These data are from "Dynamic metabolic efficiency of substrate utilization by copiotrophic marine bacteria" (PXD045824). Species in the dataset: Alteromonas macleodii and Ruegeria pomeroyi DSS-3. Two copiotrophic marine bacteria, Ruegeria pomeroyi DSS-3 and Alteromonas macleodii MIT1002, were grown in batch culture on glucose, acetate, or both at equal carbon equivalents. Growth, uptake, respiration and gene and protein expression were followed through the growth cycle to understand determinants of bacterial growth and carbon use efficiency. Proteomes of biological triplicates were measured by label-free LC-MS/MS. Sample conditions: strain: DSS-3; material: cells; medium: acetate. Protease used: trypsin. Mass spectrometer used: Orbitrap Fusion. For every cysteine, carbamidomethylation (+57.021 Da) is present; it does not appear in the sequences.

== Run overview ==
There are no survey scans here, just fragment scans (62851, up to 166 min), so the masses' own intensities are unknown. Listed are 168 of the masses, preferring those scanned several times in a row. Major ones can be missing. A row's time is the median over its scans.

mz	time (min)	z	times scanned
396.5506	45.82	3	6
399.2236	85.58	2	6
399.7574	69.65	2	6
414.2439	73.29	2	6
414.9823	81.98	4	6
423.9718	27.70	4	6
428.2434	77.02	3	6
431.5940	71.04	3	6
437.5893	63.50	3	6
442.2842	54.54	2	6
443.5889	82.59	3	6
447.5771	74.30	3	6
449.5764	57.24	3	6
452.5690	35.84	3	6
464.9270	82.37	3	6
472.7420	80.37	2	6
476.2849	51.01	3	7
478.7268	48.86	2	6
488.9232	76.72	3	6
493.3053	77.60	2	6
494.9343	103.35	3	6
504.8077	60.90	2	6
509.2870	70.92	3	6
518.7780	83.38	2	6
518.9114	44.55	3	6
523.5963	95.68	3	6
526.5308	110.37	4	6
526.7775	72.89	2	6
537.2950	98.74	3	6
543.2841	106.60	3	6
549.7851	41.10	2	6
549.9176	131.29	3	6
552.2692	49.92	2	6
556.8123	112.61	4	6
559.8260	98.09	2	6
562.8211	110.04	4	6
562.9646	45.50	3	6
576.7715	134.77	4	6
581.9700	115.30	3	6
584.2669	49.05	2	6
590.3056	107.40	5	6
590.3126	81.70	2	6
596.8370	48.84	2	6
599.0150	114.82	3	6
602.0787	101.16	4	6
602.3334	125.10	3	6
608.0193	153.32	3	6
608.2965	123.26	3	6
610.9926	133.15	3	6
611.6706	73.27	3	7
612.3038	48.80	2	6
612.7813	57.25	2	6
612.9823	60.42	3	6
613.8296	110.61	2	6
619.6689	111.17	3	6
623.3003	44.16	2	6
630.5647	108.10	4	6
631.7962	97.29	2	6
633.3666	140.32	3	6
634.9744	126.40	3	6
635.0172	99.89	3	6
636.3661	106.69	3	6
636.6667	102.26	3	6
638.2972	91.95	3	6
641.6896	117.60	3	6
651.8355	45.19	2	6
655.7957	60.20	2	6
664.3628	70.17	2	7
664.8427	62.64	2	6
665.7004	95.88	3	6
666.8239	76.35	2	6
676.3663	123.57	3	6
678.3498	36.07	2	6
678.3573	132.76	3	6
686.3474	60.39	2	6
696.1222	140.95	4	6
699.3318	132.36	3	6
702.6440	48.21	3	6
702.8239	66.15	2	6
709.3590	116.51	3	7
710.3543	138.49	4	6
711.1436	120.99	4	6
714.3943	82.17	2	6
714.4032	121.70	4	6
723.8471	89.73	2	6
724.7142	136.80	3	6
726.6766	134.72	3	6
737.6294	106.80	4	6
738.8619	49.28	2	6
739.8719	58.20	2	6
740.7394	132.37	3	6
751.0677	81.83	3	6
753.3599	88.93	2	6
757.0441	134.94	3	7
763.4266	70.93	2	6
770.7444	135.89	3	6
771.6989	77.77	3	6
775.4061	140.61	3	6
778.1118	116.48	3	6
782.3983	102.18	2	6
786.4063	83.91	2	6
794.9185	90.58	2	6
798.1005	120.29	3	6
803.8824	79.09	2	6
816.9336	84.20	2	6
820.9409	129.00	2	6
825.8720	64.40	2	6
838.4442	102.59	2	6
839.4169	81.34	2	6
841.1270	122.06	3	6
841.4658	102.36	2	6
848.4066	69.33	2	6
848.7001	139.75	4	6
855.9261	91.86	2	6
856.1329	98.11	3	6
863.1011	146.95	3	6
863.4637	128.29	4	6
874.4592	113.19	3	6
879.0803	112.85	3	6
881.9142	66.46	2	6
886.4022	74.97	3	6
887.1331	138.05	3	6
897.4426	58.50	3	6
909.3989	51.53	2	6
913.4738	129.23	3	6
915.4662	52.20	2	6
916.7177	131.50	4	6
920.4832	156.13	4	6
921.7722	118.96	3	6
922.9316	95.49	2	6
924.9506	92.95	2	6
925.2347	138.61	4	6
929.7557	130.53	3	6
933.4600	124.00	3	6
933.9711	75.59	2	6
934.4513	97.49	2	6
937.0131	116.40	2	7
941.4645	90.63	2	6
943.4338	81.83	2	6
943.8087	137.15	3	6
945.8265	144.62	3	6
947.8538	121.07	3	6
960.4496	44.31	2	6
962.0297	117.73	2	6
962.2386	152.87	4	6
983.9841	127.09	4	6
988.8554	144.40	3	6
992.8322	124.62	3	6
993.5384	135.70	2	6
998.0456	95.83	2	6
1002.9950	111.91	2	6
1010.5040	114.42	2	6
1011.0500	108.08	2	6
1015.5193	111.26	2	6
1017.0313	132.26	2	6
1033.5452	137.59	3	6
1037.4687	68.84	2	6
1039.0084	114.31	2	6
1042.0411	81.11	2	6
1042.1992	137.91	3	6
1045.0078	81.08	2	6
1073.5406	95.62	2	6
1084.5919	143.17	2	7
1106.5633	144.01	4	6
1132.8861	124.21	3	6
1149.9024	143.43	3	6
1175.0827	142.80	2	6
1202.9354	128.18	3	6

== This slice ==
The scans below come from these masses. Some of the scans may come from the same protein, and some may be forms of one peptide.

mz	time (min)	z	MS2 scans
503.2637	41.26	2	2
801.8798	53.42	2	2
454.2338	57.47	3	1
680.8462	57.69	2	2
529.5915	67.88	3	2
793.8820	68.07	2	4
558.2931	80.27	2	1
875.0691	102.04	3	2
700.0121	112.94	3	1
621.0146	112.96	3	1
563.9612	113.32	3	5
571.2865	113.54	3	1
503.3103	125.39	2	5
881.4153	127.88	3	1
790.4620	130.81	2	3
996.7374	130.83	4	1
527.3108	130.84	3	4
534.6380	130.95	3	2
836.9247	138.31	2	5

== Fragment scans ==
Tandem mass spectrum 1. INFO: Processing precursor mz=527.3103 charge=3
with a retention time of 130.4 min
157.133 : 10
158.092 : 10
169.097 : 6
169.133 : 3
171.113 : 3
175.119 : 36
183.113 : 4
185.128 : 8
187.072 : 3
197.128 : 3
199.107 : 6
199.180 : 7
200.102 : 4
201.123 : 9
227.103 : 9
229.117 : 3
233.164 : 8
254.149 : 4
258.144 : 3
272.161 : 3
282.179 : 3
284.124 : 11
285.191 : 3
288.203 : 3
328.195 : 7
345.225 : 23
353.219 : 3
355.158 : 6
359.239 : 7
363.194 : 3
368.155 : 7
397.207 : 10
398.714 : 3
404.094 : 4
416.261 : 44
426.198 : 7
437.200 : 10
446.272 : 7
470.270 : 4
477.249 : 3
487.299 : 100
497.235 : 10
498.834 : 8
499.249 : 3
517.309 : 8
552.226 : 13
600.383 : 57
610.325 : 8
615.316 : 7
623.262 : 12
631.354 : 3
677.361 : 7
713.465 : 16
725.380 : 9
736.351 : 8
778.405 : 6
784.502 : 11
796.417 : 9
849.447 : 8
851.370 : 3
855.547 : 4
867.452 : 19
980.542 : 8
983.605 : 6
Ranked matches: {"VGLTPEGAAALIAAGLR": "99%"}
From: Saccharopine dehydrogenase [NAD(+), L-lysine-forming] (lkr, Q5LNA5)
Interpreted peaks:
AL-CO internal 157.13
y1-NH3 158.09
GL internal 171.11
y1 175.12
AL internal 185.13
EG internal 187.07
TP internal 199.11
GAA internal 200.10
PE internal 227.10
GLT-H2O internal 254.15
GLT internal 272.16
PEG internal 284.12
y2 288.20
y3-NH3 328.20
y3 345.23
b4-H2O 353.22
y4 416.26
PEGAA internal 426.20
y5-NH3 470.27
y5 487.30
PEGAAA internal 497.24
y6 600.38
y7 713.47
b8 725.38
b9-H2O 778.41
y8 784.50
b9 796.42
b10-H2O 849.45
y9 855.55
b10 867.45
b11 980.54
y11 983.61

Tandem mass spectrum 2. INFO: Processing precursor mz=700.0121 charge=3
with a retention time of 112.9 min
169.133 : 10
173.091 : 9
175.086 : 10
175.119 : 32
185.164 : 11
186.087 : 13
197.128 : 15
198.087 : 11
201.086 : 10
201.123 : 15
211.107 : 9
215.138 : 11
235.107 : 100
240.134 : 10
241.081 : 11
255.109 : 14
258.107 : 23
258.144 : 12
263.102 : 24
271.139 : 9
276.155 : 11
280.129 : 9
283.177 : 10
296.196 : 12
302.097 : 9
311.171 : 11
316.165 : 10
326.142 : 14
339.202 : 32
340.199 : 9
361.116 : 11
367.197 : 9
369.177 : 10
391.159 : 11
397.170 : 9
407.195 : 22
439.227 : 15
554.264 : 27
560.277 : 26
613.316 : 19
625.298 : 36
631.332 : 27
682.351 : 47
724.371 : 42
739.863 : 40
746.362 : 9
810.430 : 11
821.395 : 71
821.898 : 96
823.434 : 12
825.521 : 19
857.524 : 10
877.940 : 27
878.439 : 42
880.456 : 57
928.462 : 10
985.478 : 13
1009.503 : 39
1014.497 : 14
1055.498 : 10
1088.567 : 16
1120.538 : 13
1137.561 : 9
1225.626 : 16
Ranked matches: {"AGGGTLYDLEYLVDENGRR": "99%"}
From: Saccharopine dehydrogenase [NAD(+), L-lysine-forming] (lkr, Q5LNA5)
Interpreted peaks:
y1 175.12
b3 186.09
y5^2 316.17
b5-H2O 326.14
b6-H2O 439.23
y5-H2O 613.32
y5 631.33
y11^2 682.35
y12^2 739.86
y6 746.36
y13^2 821.40
y13^2 isotope 821.90
y14^2 877.94
y14^2 isotope 878.44
y15^2 928.46
y17^2 985.48

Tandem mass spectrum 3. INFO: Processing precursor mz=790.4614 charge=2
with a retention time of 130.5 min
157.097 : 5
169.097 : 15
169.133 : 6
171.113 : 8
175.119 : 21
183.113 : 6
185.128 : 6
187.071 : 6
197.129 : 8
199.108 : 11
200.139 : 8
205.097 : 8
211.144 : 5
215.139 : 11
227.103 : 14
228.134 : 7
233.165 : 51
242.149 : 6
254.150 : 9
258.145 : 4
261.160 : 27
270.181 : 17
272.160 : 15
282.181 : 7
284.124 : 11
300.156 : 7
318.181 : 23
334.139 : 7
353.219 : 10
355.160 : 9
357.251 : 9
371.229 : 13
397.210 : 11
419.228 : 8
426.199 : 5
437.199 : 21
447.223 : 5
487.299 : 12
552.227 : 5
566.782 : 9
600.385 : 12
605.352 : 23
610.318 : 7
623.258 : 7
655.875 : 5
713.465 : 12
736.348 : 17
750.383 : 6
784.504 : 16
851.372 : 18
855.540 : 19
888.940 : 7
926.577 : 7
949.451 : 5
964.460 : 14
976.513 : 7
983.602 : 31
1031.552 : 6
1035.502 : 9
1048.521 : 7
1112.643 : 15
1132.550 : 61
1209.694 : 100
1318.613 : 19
The same neutral mass as scan 1, in a different charge state and at about the same time. Recurring here: scan 1's y1, y5, y6, y7, y8, y9 and y11.
Ranked matches: {"VGLTPEGAAALIAAGLR": "99%"}
From: Saccharopine dehydrogenase [NAD(+), L-lysine-forming] (lkr, Q5LNA5)
Interpreted peaks:
b2 157.10
y1 175.12
AGL internal 242.15
GLT-H2O internal 254.15
b3 270.18
GLT internal 272.16
PEG internal 284.12
b4-H2O 353.22
PEGA internal 355.16
b4 371.23
PEGAA internal 426.20
y5 487.30
y6 600.39
y13^2 605.35
y14^2 655.88
y7 713.47
y8 784.50
y9 855.54
y10 926.58
y11 983.60
y12 1112.64
y13 1209.69
Apparently also in the isolation window: LFGEPALDLADMMR, charge 2, m/z 789.89; its peaks: b2 261.16, b3 318.18, y3 437.20, b4 447.22, y4 552.23, y6 736.35, y7 851.37, y8 964.46, y9 1035.50, y10 1132.55, y12 1318.61

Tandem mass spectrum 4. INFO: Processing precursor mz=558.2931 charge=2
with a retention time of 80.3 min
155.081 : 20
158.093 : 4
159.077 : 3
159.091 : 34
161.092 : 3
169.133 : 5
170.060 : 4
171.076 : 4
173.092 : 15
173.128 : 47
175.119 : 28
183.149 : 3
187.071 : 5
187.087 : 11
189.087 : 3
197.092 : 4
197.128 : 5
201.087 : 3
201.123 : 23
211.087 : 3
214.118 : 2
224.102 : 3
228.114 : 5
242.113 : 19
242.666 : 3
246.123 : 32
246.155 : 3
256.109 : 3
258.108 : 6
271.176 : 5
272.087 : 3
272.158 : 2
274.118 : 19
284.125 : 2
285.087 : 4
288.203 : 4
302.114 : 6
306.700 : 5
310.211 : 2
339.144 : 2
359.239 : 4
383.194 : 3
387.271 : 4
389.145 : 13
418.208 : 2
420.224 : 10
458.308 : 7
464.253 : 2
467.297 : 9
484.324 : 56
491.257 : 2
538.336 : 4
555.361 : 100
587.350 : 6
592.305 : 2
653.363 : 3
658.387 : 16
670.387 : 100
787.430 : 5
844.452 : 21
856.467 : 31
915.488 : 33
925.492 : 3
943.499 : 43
Ranked matches: {"ATSWDAPVLR": "99%"}
From: Saccharopine dehydrogenase [NAD(+), L-lysine-forming] (lkr, Q5LNA5)
Interpreted peaks:
b2-H2O 155.08
y1-NH3 158.09
DA-CO internal 159.08
immonium W 159.09
TS-CO internal 161.09
PV-CO internal 169.13
TS-H2O internal 171.08
b2 173.09
y1 175.12
DA internal 187.07
TS internal 189.09
PV internal 197.13
b3-H2O 242.11
SW-CO internal 246.12
SW-H2O internal 256.11
y2-NH3 271.18
SW internal 274.12
DAP internal 284.13
y2 288.20
WD internal 302.11
PVL internal 310.21
DAPV internal 383.19
y3 387.27
SWD internal 389.15
y7-NH3^2 420.22
y4-NH3 467.30
y4 484.32
y5-NH3 538.34
y5 555.36
y6-NH3 653.36
y6 670.39
y7 856.47
y8-H2O 925.49
y8 943.50

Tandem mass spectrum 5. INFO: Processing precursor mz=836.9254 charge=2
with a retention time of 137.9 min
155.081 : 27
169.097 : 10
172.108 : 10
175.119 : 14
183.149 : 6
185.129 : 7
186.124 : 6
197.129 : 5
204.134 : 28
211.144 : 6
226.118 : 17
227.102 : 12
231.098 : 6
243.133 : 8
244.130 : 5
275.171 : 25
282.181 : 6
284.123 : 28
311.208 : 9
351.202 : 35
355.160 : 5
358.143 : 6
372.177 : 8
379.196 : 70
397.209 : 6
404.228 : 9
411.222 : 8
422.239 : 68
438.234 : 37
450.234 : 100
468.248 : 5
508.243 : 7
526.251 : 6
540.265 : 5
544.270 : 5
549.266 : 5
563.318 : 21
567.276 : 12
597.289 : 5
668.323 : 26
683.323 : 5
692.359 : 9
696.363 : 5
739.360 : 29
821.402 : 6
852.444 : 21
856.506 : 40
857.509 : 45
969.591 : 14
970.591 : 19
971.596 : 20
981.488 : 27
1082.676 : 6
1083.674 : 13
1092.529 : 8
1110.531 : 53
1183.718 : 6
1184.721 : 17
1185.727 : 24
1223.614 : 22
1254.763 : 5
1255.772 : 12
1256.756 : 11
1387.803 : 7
Ranked matches: {"(-17.03)-QIGPALEELATEYAGK": "99%"}
From: Thioredoxin (trx, Q5LLP8)
Interpreted peaks:
GP internal 155.08
PA internal 169.10
AL internal 185.13
y2-H2O 186.12
a2 197.13
y2 204.13
GPA internal 226.12
TE internal 231.10
LE internal 243.13
y3 275.17
PAL internal 282.18
a4 351.20
LEE internal 372.18
b4 379.20
PALE internal 411.22
a5 422.24
y4 438.23
b5 450.23
PALEE internal 540.27
y5-H2O 549.27
b6 563.32
y5 567.28
y6 668.32
b7 692.36
y7 739.36
b8 821.40
y8 852.44
y9 981.49
y10-H2O 1092.53
y10 1110.53
y11 1223.61

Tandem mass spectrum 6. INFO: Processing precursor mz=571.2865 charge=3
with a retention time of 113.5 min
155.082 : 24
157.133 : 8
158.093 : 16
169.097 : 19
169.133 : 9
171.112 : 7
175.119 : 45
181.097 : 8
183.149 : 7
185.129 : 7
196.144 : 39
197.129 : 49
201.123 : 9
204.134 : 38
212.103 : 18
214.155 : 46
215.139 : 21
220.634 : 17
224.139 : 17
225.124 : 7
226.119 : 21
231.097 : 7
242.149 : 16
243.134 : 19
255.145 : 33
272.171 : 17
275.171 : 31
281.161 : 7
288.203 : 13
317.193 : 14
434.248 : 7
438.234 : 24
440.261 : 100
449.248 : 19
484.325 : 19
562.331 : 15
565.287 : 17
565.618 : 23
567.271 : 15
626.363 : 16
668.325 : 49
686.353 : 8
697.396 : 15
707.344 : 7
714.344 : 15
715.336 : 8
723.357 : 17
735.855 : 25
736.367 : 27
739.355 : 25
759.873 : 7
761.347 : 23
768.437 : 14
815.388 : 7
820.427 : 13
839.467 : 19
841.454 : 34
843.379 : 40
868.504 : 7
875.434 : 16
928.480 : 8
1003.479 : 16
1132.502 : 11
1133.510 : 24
Relative to scan 5, this peptide measures about 39.00 Da heavier. The peaks in common include scan 5's y2, y3, y4, y5, y6 and y7.
Ranked matches: {"QIGPALEELATEYAGK with a sodium ion in place of a proton (+21.982 Da); the site is not settled": "90%"}
From: Thioredoxin (trx, Q5LLP8)
Interpreted peaks:
y2 204.13
a2 214.16
b2-H2O 224.14
b2-NH3 225.12
GPA internal 226.12
b2 242.15
y3 275.17
b3-H2O 281.16
y4 438.23
b5-H2O 449.25
b6-H2O 562.33
precursor-H2O^3 565.29
precursor-NH3^3 565.62
y5 567.27
y6 668.33
y13^2 707.34
y14^2 735.86
y7 739.36
b8-NH3 843.38
y9 1003.48
y10 1132.50

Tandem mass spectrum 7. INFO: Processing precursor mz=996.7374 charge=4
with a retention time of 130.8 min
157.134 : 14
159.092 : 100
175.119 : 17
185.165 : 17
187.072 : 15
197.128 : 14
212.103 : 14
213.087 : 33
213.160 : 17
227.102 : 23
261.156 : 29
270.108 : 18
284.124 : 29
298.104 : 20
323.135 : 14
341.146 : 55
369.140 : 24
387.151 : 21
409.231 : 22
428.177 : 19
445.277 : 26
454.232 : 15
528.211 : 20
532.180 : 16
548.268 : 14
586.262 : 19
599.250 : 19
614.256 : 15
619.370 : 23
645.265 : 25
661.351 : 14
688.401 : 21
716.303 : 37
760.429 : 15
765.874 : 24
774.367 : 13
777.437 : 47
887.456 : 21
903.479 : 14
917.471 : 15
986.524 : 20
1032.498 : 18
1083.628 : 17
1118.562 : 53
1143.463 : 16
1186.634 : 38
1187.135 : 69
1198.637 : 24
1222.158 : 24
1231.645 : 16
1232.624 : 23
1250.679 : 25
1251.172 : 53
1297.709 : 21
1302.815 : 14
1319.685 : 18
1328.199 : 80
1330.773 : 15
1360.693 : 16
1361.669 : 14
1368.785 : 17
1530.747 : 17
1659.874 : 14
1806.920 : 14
Ranked matches: {"DAGCQIAPENSWPDAPGDAIIFGLKELPEDGTPLPHR": "90%"}
From: Saccharopine dehydrogenase [NAD(+), L-lysine-forming] (lkr, Q5LNA5)
Interpreted peaks:
immonium W 159.09
y1 175.12
b2 187.07
PGD internal 270.11
PDA internal 284.12
PEN-H2O internal 323.14
PEN internal 341.15
y3 409.23
PENS internal 428.18
y12^3 454.23
b5 532.18
PENSW internal 614.26
y5 619.37
b6 645.27
b7 716.30
y7 777.44
y16^2 903.48
y10 1118.56
b11 1143.46
y22^2 1186.63
y22^2 isotope 1187.14
y23^2 1222.16
y11 1231.65
y25-NH3^2 1319.69
y25^2 1328.20
y12 1360.69
Apparently also in the isolation window: ALYDDPVIVILDEPNSSLDNDGSVALNK, charge 3, m/z 996.17; its peaks: y2 261.16, y4 445.28, y7 688.40, b7 774.37, b8 887.46, y9 917.47, b9 986.52, y10 1032.50, y15 1530.75

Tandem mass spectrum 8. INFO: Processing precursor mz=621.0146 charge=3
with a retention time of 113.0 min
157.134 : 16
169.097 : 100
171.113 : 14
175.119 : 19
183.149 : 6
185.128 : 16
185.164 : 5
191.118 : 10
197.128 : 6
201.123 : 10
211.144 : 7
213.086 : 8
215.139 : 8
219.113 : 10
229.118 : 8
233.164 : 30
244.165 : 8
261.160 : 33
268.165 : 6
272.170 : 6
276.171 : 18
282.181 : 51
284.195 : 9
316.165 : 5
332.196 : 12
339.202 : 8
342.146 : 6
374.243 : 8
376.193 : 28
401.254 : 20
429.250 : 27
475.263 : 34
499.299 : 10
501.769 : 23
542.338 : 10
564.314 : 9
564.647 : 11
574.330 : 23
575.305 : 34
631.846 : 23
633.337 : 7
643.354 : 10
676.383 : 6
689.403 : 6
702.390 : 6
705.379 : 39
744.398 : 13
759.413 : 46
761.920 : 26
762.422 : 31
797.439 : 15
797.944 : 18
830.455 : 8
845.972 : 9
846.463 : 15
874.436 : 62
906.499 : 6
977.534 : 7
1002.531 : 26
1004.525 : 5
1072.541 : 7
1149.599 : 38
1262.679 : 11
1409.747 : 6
Ranked matches: {"GIPALFIFKDGQVVSNR": "99%"}
From: Thioredoxin (trx, Q5LLP8)
Interpreted peaks:
AL-CO internal 157.13
PA internal 169.10
b2 171.11
y1 175.12
IP-CO internal 183.15
AL internal 185.13
IP internal 211.14
LF-CO internal 233.16
LF internal 261.16
b3 268.17
FK internal 276.17
IPA internal 282.18
ALF internal 332.20
b4 339.20
LFI internal 374.24
y3 376.19
PALF internal 429.25
y4 475.26
y9^2 501.77
y15^3 564.31
y15^3 isotope 564.65
y5 574.33
y10^2 575.31
y11^2 631.85
PALFIF internal 689.40
y6 702.39
y12^2 705.38
y7 759.41
y13^2 761.92
y13^2 isotope 762.42
y14^2 797.44
y14^2 isotope 797.94
y15^2 845.97
y8 874.44
y9 1002.53
y10 1149.60
y11 1262.68
y12 1409.75

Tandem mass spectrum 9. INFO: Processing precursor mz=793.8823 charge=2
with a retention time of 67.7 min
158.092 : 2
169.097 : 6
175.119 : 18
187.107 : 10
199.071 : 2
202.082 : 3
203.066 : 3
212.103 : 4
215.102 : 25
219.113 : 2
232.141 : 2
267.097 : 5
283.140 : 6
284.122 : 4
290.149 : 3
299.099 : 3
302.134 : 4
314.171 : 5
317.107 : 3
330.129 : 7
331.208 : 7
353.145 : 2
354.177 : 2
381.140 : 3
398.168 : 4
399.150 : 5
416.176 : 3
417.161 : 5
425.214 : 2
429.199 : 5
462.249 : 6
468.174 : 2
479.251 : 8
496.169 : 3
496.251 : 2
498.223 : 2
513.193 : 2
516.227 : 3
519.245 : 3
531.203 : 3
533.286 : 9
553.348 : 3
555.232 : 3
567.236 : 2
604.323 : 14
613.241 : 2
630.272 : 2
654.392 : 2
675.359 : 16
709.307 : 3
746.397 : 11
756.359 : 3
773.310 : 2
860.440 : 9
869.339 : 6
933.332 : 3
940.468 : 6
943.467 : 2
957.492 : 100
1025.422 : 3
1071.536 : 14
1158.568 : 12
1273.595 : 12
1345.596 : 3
Ranked matches: {"VDVDSNPNAAAAMGVR": "99%"}
From: Thioredoxin (trx, Q5LLP8)
Interpreted peaks:
y1-NH3 158.09
y1 175.12
a2 187.11
SN internal 202.08
DS internal 203.07
NP internal 212.10
b2 215.10
PNA internal 283.14
VDS-H2O internal 284.12
DSN-H2O internal 299.10
VDS internal 302.13
b3 314.17
DSN internal 317.11
DVD internal 330.13
y3 331.21
PNAA internal 354.18
VDSN internal 416.18
DVDS internal 417.16
PNAAA internal 425.21
b4 429.20
y4 462.25
y10^2 479.25
PNAAAA internal 496.25
b5-H2O 498.22
b5 516.23
y5 533.29
y6 604.32
b6-NH3 613.24
b6 630.27
y7 675.36
y8 746.40
y9 860.44
y10-NH3 940.47
y10 957.49
y11 1071.54
y12 1158.57
y13 1273.60

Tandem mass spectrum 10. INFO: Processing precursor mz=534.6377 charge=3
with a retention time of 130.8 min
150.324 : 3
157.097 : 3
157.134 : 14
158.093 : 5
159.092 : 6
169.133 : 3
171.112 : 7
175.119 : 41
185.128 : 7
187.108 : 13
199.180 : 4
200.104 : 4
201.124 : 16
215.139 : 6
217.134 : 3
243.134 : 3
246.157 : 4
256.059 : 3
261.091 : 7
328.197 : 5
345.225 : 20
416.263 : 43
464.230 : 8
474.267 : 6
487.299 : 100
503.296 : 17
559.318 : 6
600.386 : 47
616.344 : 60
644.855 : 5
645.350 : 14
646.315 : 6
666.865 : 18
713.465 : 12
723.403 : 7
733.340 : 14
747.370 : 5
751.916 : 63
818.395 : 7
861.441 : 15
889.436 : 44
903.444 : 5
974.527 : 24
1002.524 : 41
Relative to scan 1, this peptide measures about 21.98 Da heavier. Recurring here: that scan's y1, y3, y4, y5, y6 and y7. Moved by the same mass: scan 1's b8 to 747.37, b9 to 818.40, b10 to 889.44, b11 to 1002.52.
Ranked matches: {"VGLTPEGAAALIAAGLR and a sodium ion in place of a proton (+21.982 Da), position not fixed by the fragments": "90%"}
From: Saccharopine dehydrogenase [NAD(+), L-lysine-forming] (lkr, Q5LNA5)
Interpreted peaks:
b2 157.10
AL-CO internal 157.13
y1-NH3 158.09
GL internal 171.11
y1 175.12
AL internal 185.13
GAA internal 200.10
LT internal 215.14
y3-NH3 328.20
y3 345.23
y4 416.26
y5 487.30
y6 600.39
y13^2 616.34
y14^2 666.87
y7 713.47
y15^2 723.40
b8 747.37
y16^2 751.92
b9 818.40
a10 861.44
b10 889.44
a11 974.53
b11 1002.52

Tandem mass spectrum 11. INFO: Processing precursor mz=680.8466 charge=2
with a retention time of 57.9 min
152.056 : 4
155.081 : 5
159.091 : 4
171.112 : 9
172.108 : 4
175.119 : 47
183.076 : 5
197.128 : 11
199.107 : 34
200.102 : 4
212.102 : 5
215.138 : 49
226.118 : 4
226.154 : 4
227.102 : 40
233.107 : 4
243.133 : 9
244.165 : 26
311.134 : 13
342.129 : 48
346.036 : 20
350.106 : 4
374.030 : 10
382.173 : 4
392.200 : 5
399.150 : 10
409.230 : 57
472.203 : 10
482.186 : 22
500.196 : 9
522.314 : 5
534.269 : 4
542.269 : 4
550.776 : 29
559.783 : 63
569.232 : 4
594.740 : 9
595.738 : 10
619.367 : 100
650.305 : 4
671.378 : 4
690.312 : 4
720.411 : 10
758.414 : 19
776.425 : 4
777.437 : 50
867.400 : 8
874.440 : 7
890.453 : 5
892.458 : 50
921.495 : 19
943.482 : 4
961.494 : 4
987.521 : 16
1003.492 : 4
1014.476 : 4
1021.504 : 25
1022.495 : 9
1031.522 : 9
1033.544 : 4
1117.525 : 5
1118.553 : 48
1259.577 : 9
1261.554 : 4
Compared with scan 7, the neutral mass is about 2623.24 Da lighter. The peaks in common include that scan's y1, y3, y5, y7 and y10.
Ranked matches: {"ELPEDGTPLPHR": "99%"}
From: Saccharopine dehydrogenase [NAD(+), L-lysine-forming] (lkr, Q5LNA5)
Interpreted peaks:
TP-CO internal 171.11
y1 175.12
TP internal 199.11
a2 215.14
PE internal 227.10
b2 243.13
PED internal 342.13
y3-NH3 392.20
PEDG internal 399.15
y3 409.23
PEDGT internal 500.20
y4 522.31
y10-H2O^2 550.78
y10^2 559.78
y5 619.37
y6 720.41
y7 777.44
y8 892.46
y9-H2O 1003.49
y9 1021.50
y10 1118.55

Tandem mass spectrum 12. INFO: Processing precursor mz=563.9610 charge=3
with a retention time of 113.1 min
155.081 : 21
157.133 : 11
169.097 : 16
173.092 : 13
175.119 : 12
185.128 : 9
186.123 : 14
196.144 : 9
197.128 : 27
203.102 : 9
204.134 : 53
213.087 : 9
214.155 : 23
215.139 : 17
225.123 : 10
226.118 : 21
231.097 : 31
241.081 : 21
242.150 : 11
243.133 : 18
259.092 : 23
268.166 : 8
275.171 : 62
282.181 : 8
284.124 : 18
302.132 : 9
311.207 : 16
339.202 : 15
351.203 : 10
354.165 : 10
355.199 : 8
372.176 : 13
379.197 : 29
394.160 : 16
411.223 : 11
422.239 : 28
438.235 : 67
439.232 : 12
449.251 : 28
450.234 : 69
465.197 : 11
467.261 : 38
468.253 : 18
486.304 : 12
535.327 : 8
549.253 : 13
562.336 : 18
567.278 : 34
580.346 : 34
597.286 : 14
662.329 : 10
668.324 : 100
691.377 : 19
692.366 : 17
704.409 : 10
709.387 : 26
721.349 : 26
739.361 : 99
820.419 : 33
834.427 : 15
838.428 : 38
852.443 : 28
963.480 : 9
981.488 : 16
Relative to scan 5, the neutral mass is about 17.02 Da heavier. The peaks in common include that scan's y2, y3, y4, y5, y6, y7, y8 and y9. Shifted by that mass: scan 5's b5 to 467.26, b6 to 580.35, b7 to 709.39, b8 to 838.43.
Ranked matches: {"QIGPALEELATEYAGK": "99%"}
From: Thioredoxin (trx, Q5LLP8)
Interpreted peaks:
GP internal 155.08
AL-CO internal 157.13
PA internal 169.10
AT internal 173.09
AL internal 185.13
y2-H2O 186.12
TE-CO internal 203.10
y2 204.13
TE-H2O internal 213.09
a2 214.16
LE-CO internal 215.14
b2-NH3 225.12
GPA internal 226.12
TE internal 231.10
EE-H2O internal 241.08
b2 242.15
LE internal 243.13
EE internal 259.09
IGP internal 268.17
y3 275.17
PAL internal 282.18
ATE-H2O internal 284.12
ATE internal 302.13
IGPA internal 339.20
LEE-H2O internal 354.17
LEE internal 372.18
b4-NH3 379.20
TEY internal 394.16
PALE internal 411.22
y4 438.24
b5-H2O 449.25
b5-NH3 450.23
ATEY internal 465.20
b5 467.26
b6-H2O 562.34
y5 567.28
b6 580.35
y6 668.32
b7-H2O 691.38
b7-NH3 692.37
b7 709.39
y7-H2O 721.35
y7 739.36
b8-H2O 820.42
y8-H2O 834.43
b8 838.43
y8 852.44
y9-H2O 963.48
y9 981.49

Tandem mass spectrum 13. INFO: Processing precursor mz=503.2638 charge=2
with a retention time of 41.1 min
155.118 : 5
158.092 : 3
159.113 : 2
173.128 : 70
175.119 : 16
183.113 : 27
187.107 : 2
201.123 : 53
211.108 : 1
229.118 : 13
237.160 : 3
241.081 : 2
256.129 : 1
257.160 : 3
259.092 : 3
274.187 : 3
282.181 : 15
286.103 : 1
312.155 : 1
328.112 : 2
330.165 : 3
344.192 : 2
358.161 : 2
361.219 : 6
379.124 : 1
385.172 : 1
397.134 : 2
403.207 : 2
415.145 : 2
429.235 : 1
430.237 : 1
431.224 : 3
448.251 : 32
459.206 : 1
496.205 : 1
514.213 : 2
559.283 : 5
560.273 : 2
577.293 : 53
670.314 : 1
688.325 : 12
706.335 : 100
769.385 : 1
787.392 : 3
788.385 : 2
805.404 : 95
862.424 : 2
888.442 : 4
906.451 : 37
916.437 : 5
Ranked matches: {"VTVEESSVR": "99%"}
From: Saccharopine dehydrogenase [NAD(+), L-lysine-forming] (lkr, Q5LNA5)
Interpreted peaks:
y1-NH3 158.09
SV-CO internal 159.11
a2 173.13
y1 175.12
b2-H2O 183.11
SV internal 187.11
b2 201.12
VE-H2O internal 211.11
VE internal 229.12
EE-H2O internal 241.08
y2-NH3 257.16
EE internal 259.09
y2 274.19
b3-H2O 282.18
TVE-H2O internal 312.16
TVE internal 330.17
y3-NH3 344.19
VEE internal 358.16
y3 361.22
y7^2 403.21
b4 429.24
y4-H2O 430.24
y4-NH3 431.22
y4 448.25
TVEE internal 459.21
y5-H2O 559.28
y5 577.29
y6-H2O 688.33
y6 706.34
y7-H2O 787.39
y7-NH3 788.39
y7 805.40
y8-H2O 888.44
y8 906.45

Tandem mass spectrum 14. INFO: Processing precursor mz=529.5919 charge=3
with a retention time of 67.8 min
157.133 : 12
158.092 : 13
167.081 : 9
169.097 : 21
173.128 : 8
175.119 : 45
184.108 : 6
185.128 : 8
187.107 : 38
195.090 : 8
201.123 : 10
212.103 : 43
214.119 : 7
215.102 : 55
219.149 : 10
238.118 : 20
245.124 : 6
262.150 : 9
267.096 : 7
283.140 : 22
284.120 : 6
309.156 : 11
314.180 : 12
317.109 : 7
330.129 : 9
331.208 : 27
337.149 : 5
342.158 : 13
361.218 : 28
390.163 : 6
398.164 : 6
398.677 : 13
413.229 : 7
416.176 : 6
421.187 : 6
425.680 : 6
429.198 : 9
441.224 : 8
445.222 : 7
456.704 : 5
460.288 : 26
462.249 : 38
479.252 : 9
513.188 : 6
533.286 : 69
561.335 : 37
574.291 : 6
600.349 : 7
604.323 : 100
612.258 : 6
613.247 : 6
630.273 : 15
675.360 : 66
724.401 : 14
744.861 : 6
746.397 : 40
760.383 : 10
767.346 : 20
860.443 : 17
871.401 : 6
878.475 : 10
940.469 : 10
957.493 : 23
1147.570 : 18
The same neutral mass as scan 9, in a different charge state and at about the same time. Shared peaks include that scan's y4, y5, y6, y7, y8, y9, y10 and y10^2.
Ranked matches: {"VDVDSNPNAAAAMGVR": "99%"}
From: Thioredoxin (trx, Q5LLP8)
Interpreted peaks:
y1-NH3 158.09
y1 175.12
NP-CO internal 184.11
a2 187.11
NP internal 212.10
AAA internal 214.12
b2 215.10
PNA internal 283.14
y3-NH3 314.18
DSN internal 317.11
DVD internal 330.13
y3 331.21
VDSN internal 416.18
b4 429.20
y4-NH3 445.22
y4 462.25
y10^2 479.25
y5 533.29
y6 604.32
b6-H2O 612.26
b6-NH3 613.25
b6 630.27
y7 675.36
y8 746.40
y9 860.44
y10-NH3 940.47
y10 957.49

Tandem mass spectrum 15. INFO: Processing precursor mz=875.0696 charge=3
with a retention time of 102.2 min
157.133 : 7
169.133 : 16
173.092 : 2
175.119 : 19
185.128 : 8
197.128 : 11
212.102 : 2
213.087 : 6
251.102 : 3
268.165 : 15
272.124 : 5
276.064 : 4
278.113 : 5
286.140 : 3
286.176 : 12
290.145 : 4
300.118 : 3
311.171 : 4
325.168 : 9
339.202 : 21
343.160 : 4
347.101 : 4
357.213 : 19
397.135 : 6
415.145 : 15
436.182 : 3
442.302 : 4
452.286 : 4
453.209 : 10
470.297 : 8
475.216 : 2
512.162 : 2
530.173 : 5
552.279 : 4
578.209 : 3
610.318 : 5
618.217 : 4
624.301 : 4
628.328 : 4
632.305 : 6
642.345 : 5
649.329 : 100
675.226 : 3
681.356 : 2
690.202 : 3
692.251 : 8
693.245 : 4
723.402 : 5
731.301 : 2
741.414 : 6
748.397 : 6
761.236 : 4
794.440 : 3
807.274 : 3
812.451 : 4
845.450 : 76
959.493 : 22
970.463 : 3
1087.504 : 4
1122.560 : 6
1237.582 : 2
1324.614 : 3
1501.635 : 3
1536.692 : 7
Ranked matches: {"ALTAIGDVACDPDSDYNPVPVYDR": "99%"}
From: Saccharopine dehydrogenase [NAD(+), L-lysine-forming] (lkr, Q5LNA5)
Interpreted peaks:
a2 157.13
PV-CO internal 169.13
TA internal 173.09
y1 175.12
b2 185.13
PV internal 197.13
NP internal 212.10
DP internal 213.09
b3-H2O 268.17
GDV internal 272.12
CD internal 276.06
YN internal 278.11
IGD internal 286.14
b3 286.18
y2 290.15
PDS internal 300.12
NPV internal 311.17
y5^2 325.17
b4-H2O 339.20
GDVA internal 343.16
ACD internal 347.10
b4 357.21
DPDS internal 415.15
y3-NH3 436.18
a5 442.30
b5-H2O 452.29
y3 453.21
b5 470.30
PVYD internal 475.22
y4 552.28
PDSDY internal 578.21
y5-NH3 632.31
b7 642.35
y5 649.33
PDSDYN internal 692.25
b8-H2O 723.40
b8 741.41
y6 748.40
b9-H2O 794.44
b9 812.45
y7 845.45
y8 959.49
b11 1087.50
y9 1122.56
y10 1237.58
y11 1324.61
b15 1501.64
y13 1536.69

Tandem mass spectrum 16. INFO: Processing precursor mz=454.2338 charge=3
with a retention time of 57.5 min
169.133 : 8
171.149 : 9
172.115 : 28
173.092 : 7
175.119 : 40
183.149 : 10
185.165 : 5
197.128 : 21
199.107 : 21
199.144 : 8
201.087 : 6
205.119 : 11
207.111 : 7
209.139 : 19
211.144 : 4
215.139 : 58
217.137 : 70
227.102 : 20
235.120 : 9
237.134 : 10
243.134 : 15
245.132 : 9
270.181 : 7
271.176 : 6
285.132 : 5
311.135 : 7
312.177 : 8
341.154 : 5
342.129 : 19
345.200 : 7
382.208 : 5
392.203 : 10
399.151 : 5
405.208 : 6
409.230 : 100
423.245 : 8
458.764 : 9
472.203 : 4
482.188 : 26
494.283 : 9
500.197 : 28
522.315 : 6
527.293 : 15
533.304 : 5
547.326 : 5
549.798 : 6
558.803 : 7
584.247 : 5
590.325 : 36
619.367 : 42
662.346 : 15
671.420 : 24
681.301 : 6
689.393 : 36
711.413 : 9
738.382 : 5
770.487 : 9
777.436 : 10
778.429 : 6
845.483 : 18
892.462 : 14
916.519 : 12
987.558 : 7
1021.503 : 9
Same neutral mass as scan 11, in a different charge state and at about the same time. Recurring here: that scan's b2, y1, y3, y4, y5, y7, y8 and y9.
Ranked matches: {"ELPEDGTPLPHR": "99%"}
From: Saccharopine dehydrogenase [NAD(+), L-lysine-forming] (lkr, Q5LNA5)
Interpreted peaks:
y1 175.12
y3^2 205.12
a2 215.14
b2 243.13
y2 312.18
PED internal 342.13
y3-NH3 392.20
PEDG internal 399.15
y3 409.23
PEDGT internal 500.20
y4 522.32
y5 619.37
y7 777.44
y8 892.46
y9 1021.50
Apparently also in the isolation window: MLEAAGVVGKTER, charge 3, m/z 454.25; its peaks: b2 245.13, y3 405.21, y4 533.30, y5 590.33, y6 689.39, y8 845.48, y9 916.52, y10 987.56

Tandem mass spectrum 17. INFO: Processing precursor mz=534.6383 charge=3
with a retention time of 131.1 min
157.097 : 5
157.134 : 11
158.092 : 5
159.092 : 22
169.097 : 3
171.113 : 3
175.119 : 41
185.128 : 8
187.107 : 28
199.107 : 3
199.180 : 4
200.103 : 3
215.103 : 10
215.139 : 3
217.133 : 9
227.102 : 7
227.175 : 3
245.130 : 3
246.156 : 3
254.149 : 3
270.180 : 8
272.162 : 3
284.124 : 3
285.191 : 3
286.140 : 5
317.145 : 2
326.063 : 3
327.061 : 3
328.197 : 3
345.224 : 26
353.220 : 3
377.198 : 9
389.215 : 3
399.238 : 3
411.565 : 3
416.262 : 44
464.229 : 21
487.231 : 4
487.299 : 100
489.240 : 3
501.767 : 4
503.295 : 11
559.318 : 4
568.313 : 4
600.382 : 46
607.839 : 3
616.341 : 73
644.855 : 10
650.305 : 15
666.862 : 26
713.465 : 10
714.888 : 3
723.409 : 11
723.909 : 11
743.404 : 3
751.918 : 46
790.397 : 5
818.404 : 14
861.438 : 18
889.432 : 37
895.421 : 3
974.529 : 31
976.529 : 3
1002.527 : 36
Same precursor as scan 10 and at about the same time. Shared peaks include scan 10's y4, y5, y6, y7, y13^2, y14^2, y15^2 and y16^2.
Ranked matches: {"VGLTPEGAAALIAAGLR + a sodium ion in place of a proton (+21.982 Da) (site open)": "90%"}
From: Saccharopine dehydrogenase [NAD(+), L-lysine-forming] (lkr, Q5LNA5)
Interpreted peaks:
b2 157.10
AL-CO internal 157.13
y1-NH3 158.09
GL internal 171.11
y1 175.12
AL internal 185.13
TP internal 199.11
LI-CO internal 199.18
GAA internal 200.10
LT internal 215.14
LI internal 227.18
GLT-H2O internal 254.15
b3 270.18
GLT internal 272.16
y3-NH3 328.20
y3 345.22
b4-H2O 353.22
y4-NH3 399.24
y4 416.26
y5 487.30
y6 600.38
y13^2 616.34
y14^2 666.86
y7 713.47
y15-NH3^2 714.89
y15^2 723.41
y15^2 isotope 723.91
y16-NH3^2 743.40
y16^2 751.92
b9 818.40
a10 861.44
b10 889.43
a11 974.53
b11 1002.53

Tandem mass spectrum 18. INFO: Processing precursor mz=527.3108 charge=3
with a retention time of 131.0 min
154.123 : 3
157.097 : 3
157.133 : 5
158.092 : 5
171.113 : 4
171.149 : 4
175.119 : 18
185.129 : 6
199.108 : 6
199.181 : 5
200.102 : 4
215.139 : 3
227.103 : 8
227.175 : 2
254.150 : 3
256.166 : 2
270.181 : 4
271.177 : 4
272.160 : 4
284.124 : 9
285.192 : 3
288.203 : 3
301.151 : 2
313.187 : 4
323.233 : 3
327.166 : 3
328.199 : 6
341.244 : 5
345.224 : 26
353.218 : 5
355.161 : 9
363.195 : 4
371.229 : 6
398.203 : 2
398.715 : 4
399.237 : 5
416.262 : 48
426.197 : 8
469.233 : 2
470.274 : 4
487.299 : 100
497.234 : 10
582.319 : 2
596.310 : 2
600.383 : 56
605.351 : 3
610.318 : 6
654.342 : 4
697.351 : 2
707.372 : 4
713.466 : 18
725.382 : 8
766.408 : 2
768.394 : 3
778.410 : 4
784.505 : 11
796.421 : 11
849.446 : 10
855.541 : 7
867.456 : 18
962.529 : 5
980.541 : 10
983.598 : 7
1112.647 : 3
The same precursor as scan 1. Shared peaks include scan 1's y3, y4, y5, y6, y7, y8, y9 and y11.
Ranked matches: {"VGLTPEGAAALIAAGLR": "99%"}
From: Saccharopine dehydrogenase [NAD(+), L-lysine-forming] (lkr, Q5LNA5)
Interpreted peaks:
b2 157.10
AL-CO internal 157.13
y1-NH3 158.09
GL internal 171.11
y1 175.12
AL internal 185.13
TP internal 199.11
LI-CO internal 199.18
GAA internal 200.10
LT internal 215.14
PE internal 227.10
LI internal 227.18
GLT-H2O internal 254.15
AAL internal 256.17
b3 270.18
y2-NH3 271.18
GLT internal 272.16
PEG internal 284.12
y2 288.20
IAAG internal 313.19
y3-NH3 328.20
y3 345.22
b4-H2O 353.22
PEGA internal 355.16
b4 371.23
y4-NH3 399.24
y4 416.26
PEGAA internal 426.20
y5-NH3 470.27
y5 487.30
PEGAAA internal 497.23
y6 600.38
y13^2 605.35
b7 654.34
b8-H2O 707.37
y7 713.47
b8 725.38
b9-H2O 778.41
y8 784.51
b9 796.42
b10-H2O 849.45
y9 855.54
b10 867.46
b11-H2O 962.53
b11 980.54
y11 983.60
y12 1112.65

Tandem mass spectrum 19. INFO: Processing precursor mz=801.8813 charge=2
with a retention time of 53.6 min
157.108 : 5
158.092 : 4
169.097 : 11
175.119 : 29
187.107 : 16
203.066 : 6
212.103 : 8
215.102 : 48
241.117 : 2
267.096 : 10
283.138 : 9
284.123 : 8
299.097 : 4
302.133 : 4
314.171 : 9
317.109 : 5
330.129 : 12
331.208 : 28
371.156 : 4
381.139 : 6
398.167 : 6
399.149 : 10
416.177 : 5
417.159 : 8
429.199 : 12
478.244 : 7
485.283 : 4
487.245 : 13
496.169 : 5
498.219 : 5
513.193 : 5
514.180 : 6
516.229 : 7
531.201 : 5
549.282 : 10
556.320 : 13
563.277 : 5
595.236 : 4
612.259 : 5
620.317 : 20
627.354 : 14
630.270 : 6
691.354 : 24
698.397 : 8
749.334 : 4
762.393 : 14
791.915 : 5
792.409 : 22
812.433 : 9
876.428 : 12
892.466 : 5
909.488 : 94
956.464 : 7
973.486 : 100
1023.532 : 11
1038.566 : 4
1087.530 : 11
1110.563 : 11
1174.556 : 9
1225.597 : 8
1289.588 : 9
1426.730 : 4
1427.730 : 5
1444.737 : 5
Relative to scan 14, the neutral mass is about 15.99 Da heavier. Shared peaks include scan 14's b2, b4, b6, y1 and y3. Shifted by that mass: that scan's y4 to 478.24, y5 to 549.28, y6 to 620.32, y7 to 691.35, y8 to 762.39.
Ranked matches: {"VDVDSNPNAAAAM(+15.99)GVR": "99%"}
From: Thioredoxin (trx, Q5LLP8)
Interpreted peaks:
y1-H2O 157.11
y1-NH3 158.09
y1 175.12
a2 187.11
DS internal 203.07
NP internal 212.10
b2 215.10
PNA internal 283.14
VDS-H2O internal 284.12
DSN-H2O internal 299.10
VDS internal 302.13
b3 314.17
DSN internal 317.11
DVD internal 330.13
y3 331.21
VDSN internal 416.18
DVDS internal 417.16
b4 429.20
y4 478.24
y5-CH4SO 485.28
y10^2 487.25
b5-H2O 498.22
b5 516.23
y5 549.28
y6-CH4SO 556.32
b6-H2O 612.26
y6 620.32
y7-CH4SO 627.35
b6 630.27
y7 691.35
y8-CH4SO 698.40
y8 762.39
y9-CH4SO 812.43
y9 876.43
y10-CH4SO 909.49
y10-NH3 956.46
y10 973.49
y11-CH4SO 1023.53
y11 1087.53
y12-CH4SO 1110.56
y12 1174.56
y13-CH4SO 1225.60
y13 1289.59

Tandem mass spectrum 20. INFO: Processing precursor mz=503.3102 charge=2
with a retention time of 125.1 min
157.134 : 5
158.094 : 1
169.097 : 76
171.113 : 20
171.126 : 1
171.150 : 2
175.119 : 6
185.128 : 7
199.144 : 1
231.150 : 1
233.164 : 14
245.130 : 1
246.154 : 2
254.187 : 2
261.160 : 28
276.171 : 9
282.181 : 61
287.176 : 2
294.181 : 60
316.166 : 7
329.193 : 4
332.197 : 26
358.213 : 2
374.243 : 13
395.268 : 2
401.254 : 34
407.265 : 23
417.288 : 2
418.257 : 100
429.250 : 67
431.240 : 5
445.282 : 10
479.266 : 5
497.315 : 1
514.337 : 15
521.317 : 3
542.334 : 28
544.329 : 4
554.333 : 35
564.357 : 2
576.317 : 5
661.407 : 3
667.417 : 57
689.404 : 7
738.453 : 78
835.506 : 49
Compared with scan 8, this peptide measures about 855.42 Da lighter. Shared peaks include scan 8's b2. Shifted by that mass, divided by the ion's charge: scan 8's y10 to 294.18 (y2 here), y11 to 407.27 (y3 here), y12 to 554.33 (y4 here), y15^2 to 418.26 (y7^2 here).
Ranked matches: {"GIPALFIFK": "99%"}
From: Thioredoxin (trx, Q5LLP8)
Interpreted peaks:
AL-CO internal 157.13
PA internal 169.10
b2 171.11
AL internal 185.13
LF-CO internal 233.16
LF internal 261.16
y2-H2O 276.17
IPA internal 282.18
y2 294.18
ALF internal 332.20
LFI internal 374.24
IPAL internal 395.27
y3 407.27
y7^2 418.26
PALF internal 429.25
ALFI internal 445.28
PALFI internal 542.33
y4 554.33
y5 667.42
PALFIF internal 689.40
y6 738.45
y7 835.51

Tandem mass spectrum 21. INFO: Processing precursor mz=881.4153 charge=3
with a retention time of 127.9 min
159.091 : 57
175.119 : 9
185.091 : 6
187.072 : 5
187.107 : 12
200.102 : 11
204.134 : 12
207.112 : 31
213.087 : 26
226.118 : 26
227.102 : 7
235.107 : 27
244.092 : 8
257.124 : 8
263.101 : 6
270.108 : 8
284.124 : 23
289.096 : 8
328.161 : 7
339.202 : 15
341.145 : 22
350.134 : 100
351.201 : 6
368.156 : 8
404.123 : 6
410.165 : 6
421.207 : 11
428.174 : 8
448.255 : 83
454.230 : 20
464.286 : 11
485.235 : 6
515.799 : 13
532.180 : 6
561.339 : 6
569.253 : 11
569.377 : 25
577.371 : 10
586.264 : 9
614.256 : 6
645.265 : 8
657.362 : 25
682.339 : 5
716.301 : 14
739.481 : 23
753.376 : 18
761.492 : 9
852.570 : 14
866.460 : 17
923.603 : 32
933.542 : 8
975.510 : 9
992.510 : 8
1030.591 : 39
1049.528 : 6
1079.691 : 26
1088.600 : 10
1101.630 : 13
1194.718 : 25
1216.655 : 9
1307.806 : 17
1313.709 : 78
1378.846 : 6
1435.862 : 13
Relative to scan 7, the neutral mass is about 1341.70 Da lighter. Recurring here: that scan's b2, b5, b6 and b7. Moved by the same mass, divided by the ion's charge: that scan's y25^2 to 657.36 (y13^2 here).
Ranked matches: {"DAGCQIAPENSWPDAPGDAIIFGLK": "90%"}
From: Saccharopine dehydrogenase [NAD(+), L-lysine-forming] (lkr, Q5LNA5)
Interpreted peaks:
immonium W 159.09
b2 187.07
APG internal 226.12
b3 244.09
PGD internal 270.11
PDA internal 284.12
AGC internal 289.10
PEN internal 341.15
b4 404.12
PENS internal 428.17
PGDAI internal 454.23
y4 464.29
y10^2 515.80
b5 532.18
y5 577.37
PENSW internal 614.26
b6 645.27
y13^2 657.36
b7 716.30
y7 761.49
y9 933.54
y10 1030.59
y11 1101.63
y12 1216.66
y13 1313.71

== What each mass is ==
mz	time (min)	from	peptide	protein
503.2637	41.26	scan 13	VTVEESSVR	lkr
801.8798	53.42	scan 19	VDVDSNPNAAAAM(+15.99)GVR	trx
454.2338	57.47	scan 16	ELPEDGTPLPHR	lkr
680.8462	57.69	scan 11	ELPEDGTPLPHR	lkr
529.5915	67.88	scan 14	VDVDSNPNAAAAMGVR	trx
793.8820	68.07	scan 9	VDVDSNPNAAAAMGVR	trx
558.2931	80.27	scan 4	ATSWDAPVLR	lkr
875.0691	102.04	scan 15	ALTAIGDVACDPDSDYNPVPVYDR	lkr
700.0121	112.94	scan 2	AGGGTLYDLEYLVDENGRR	lkr
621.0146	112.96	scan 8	GIPALFIFKDGQVVSNR	trx
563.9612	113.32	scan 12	QIGPALEELATEYAGK	trx
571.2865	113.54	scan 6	QIGPALEELATEYAGK, carrying a sodium ion in place of a proton (+21.982 Da) at an undetermined site	trx
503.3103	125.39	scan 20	GIPALFIFK	trx
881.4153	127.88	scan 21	DAGCQIAPENSWPDAPGDAIIFGLK	lkr
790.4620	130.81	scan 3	VGLTPEGAAALIAAGLR	lkr
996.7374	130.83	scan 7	DAGCQIAPENSWPDAPGDAIIFGLKELPEDGTPLPHR	lkr
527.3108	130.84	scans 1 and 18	VGLTPEGAAALIAAGLR	lkr
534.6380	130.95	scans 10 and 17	VGLTPEGAAALIAAGLR plus a sodium ion in place of a proton (+21.982 Da), site not determined	lkr
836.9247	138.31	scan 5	(-17.03)-QIGPALEELATEYAGK	trx

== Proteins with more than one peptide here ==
- Scans 1, 2, 3, 4, 7, 10, 11, 13, 15, 16, 17, 18 and 21: 8 peptides of Saccharopine dehydrogenase [NAD(+), L-lysine-forming] (lkr, Q5LNA5). These scans cover residues 17-42, 51-87, 110-128 and 258-291 of its 350 residues.
- Scans 5, 6, 8, 9, 12, 14, 19 and 20: 4 peptides of Thioredoxin (trx, Q5LLP8). These scans cover residues 36-51 and 57-89 of its 106 residues.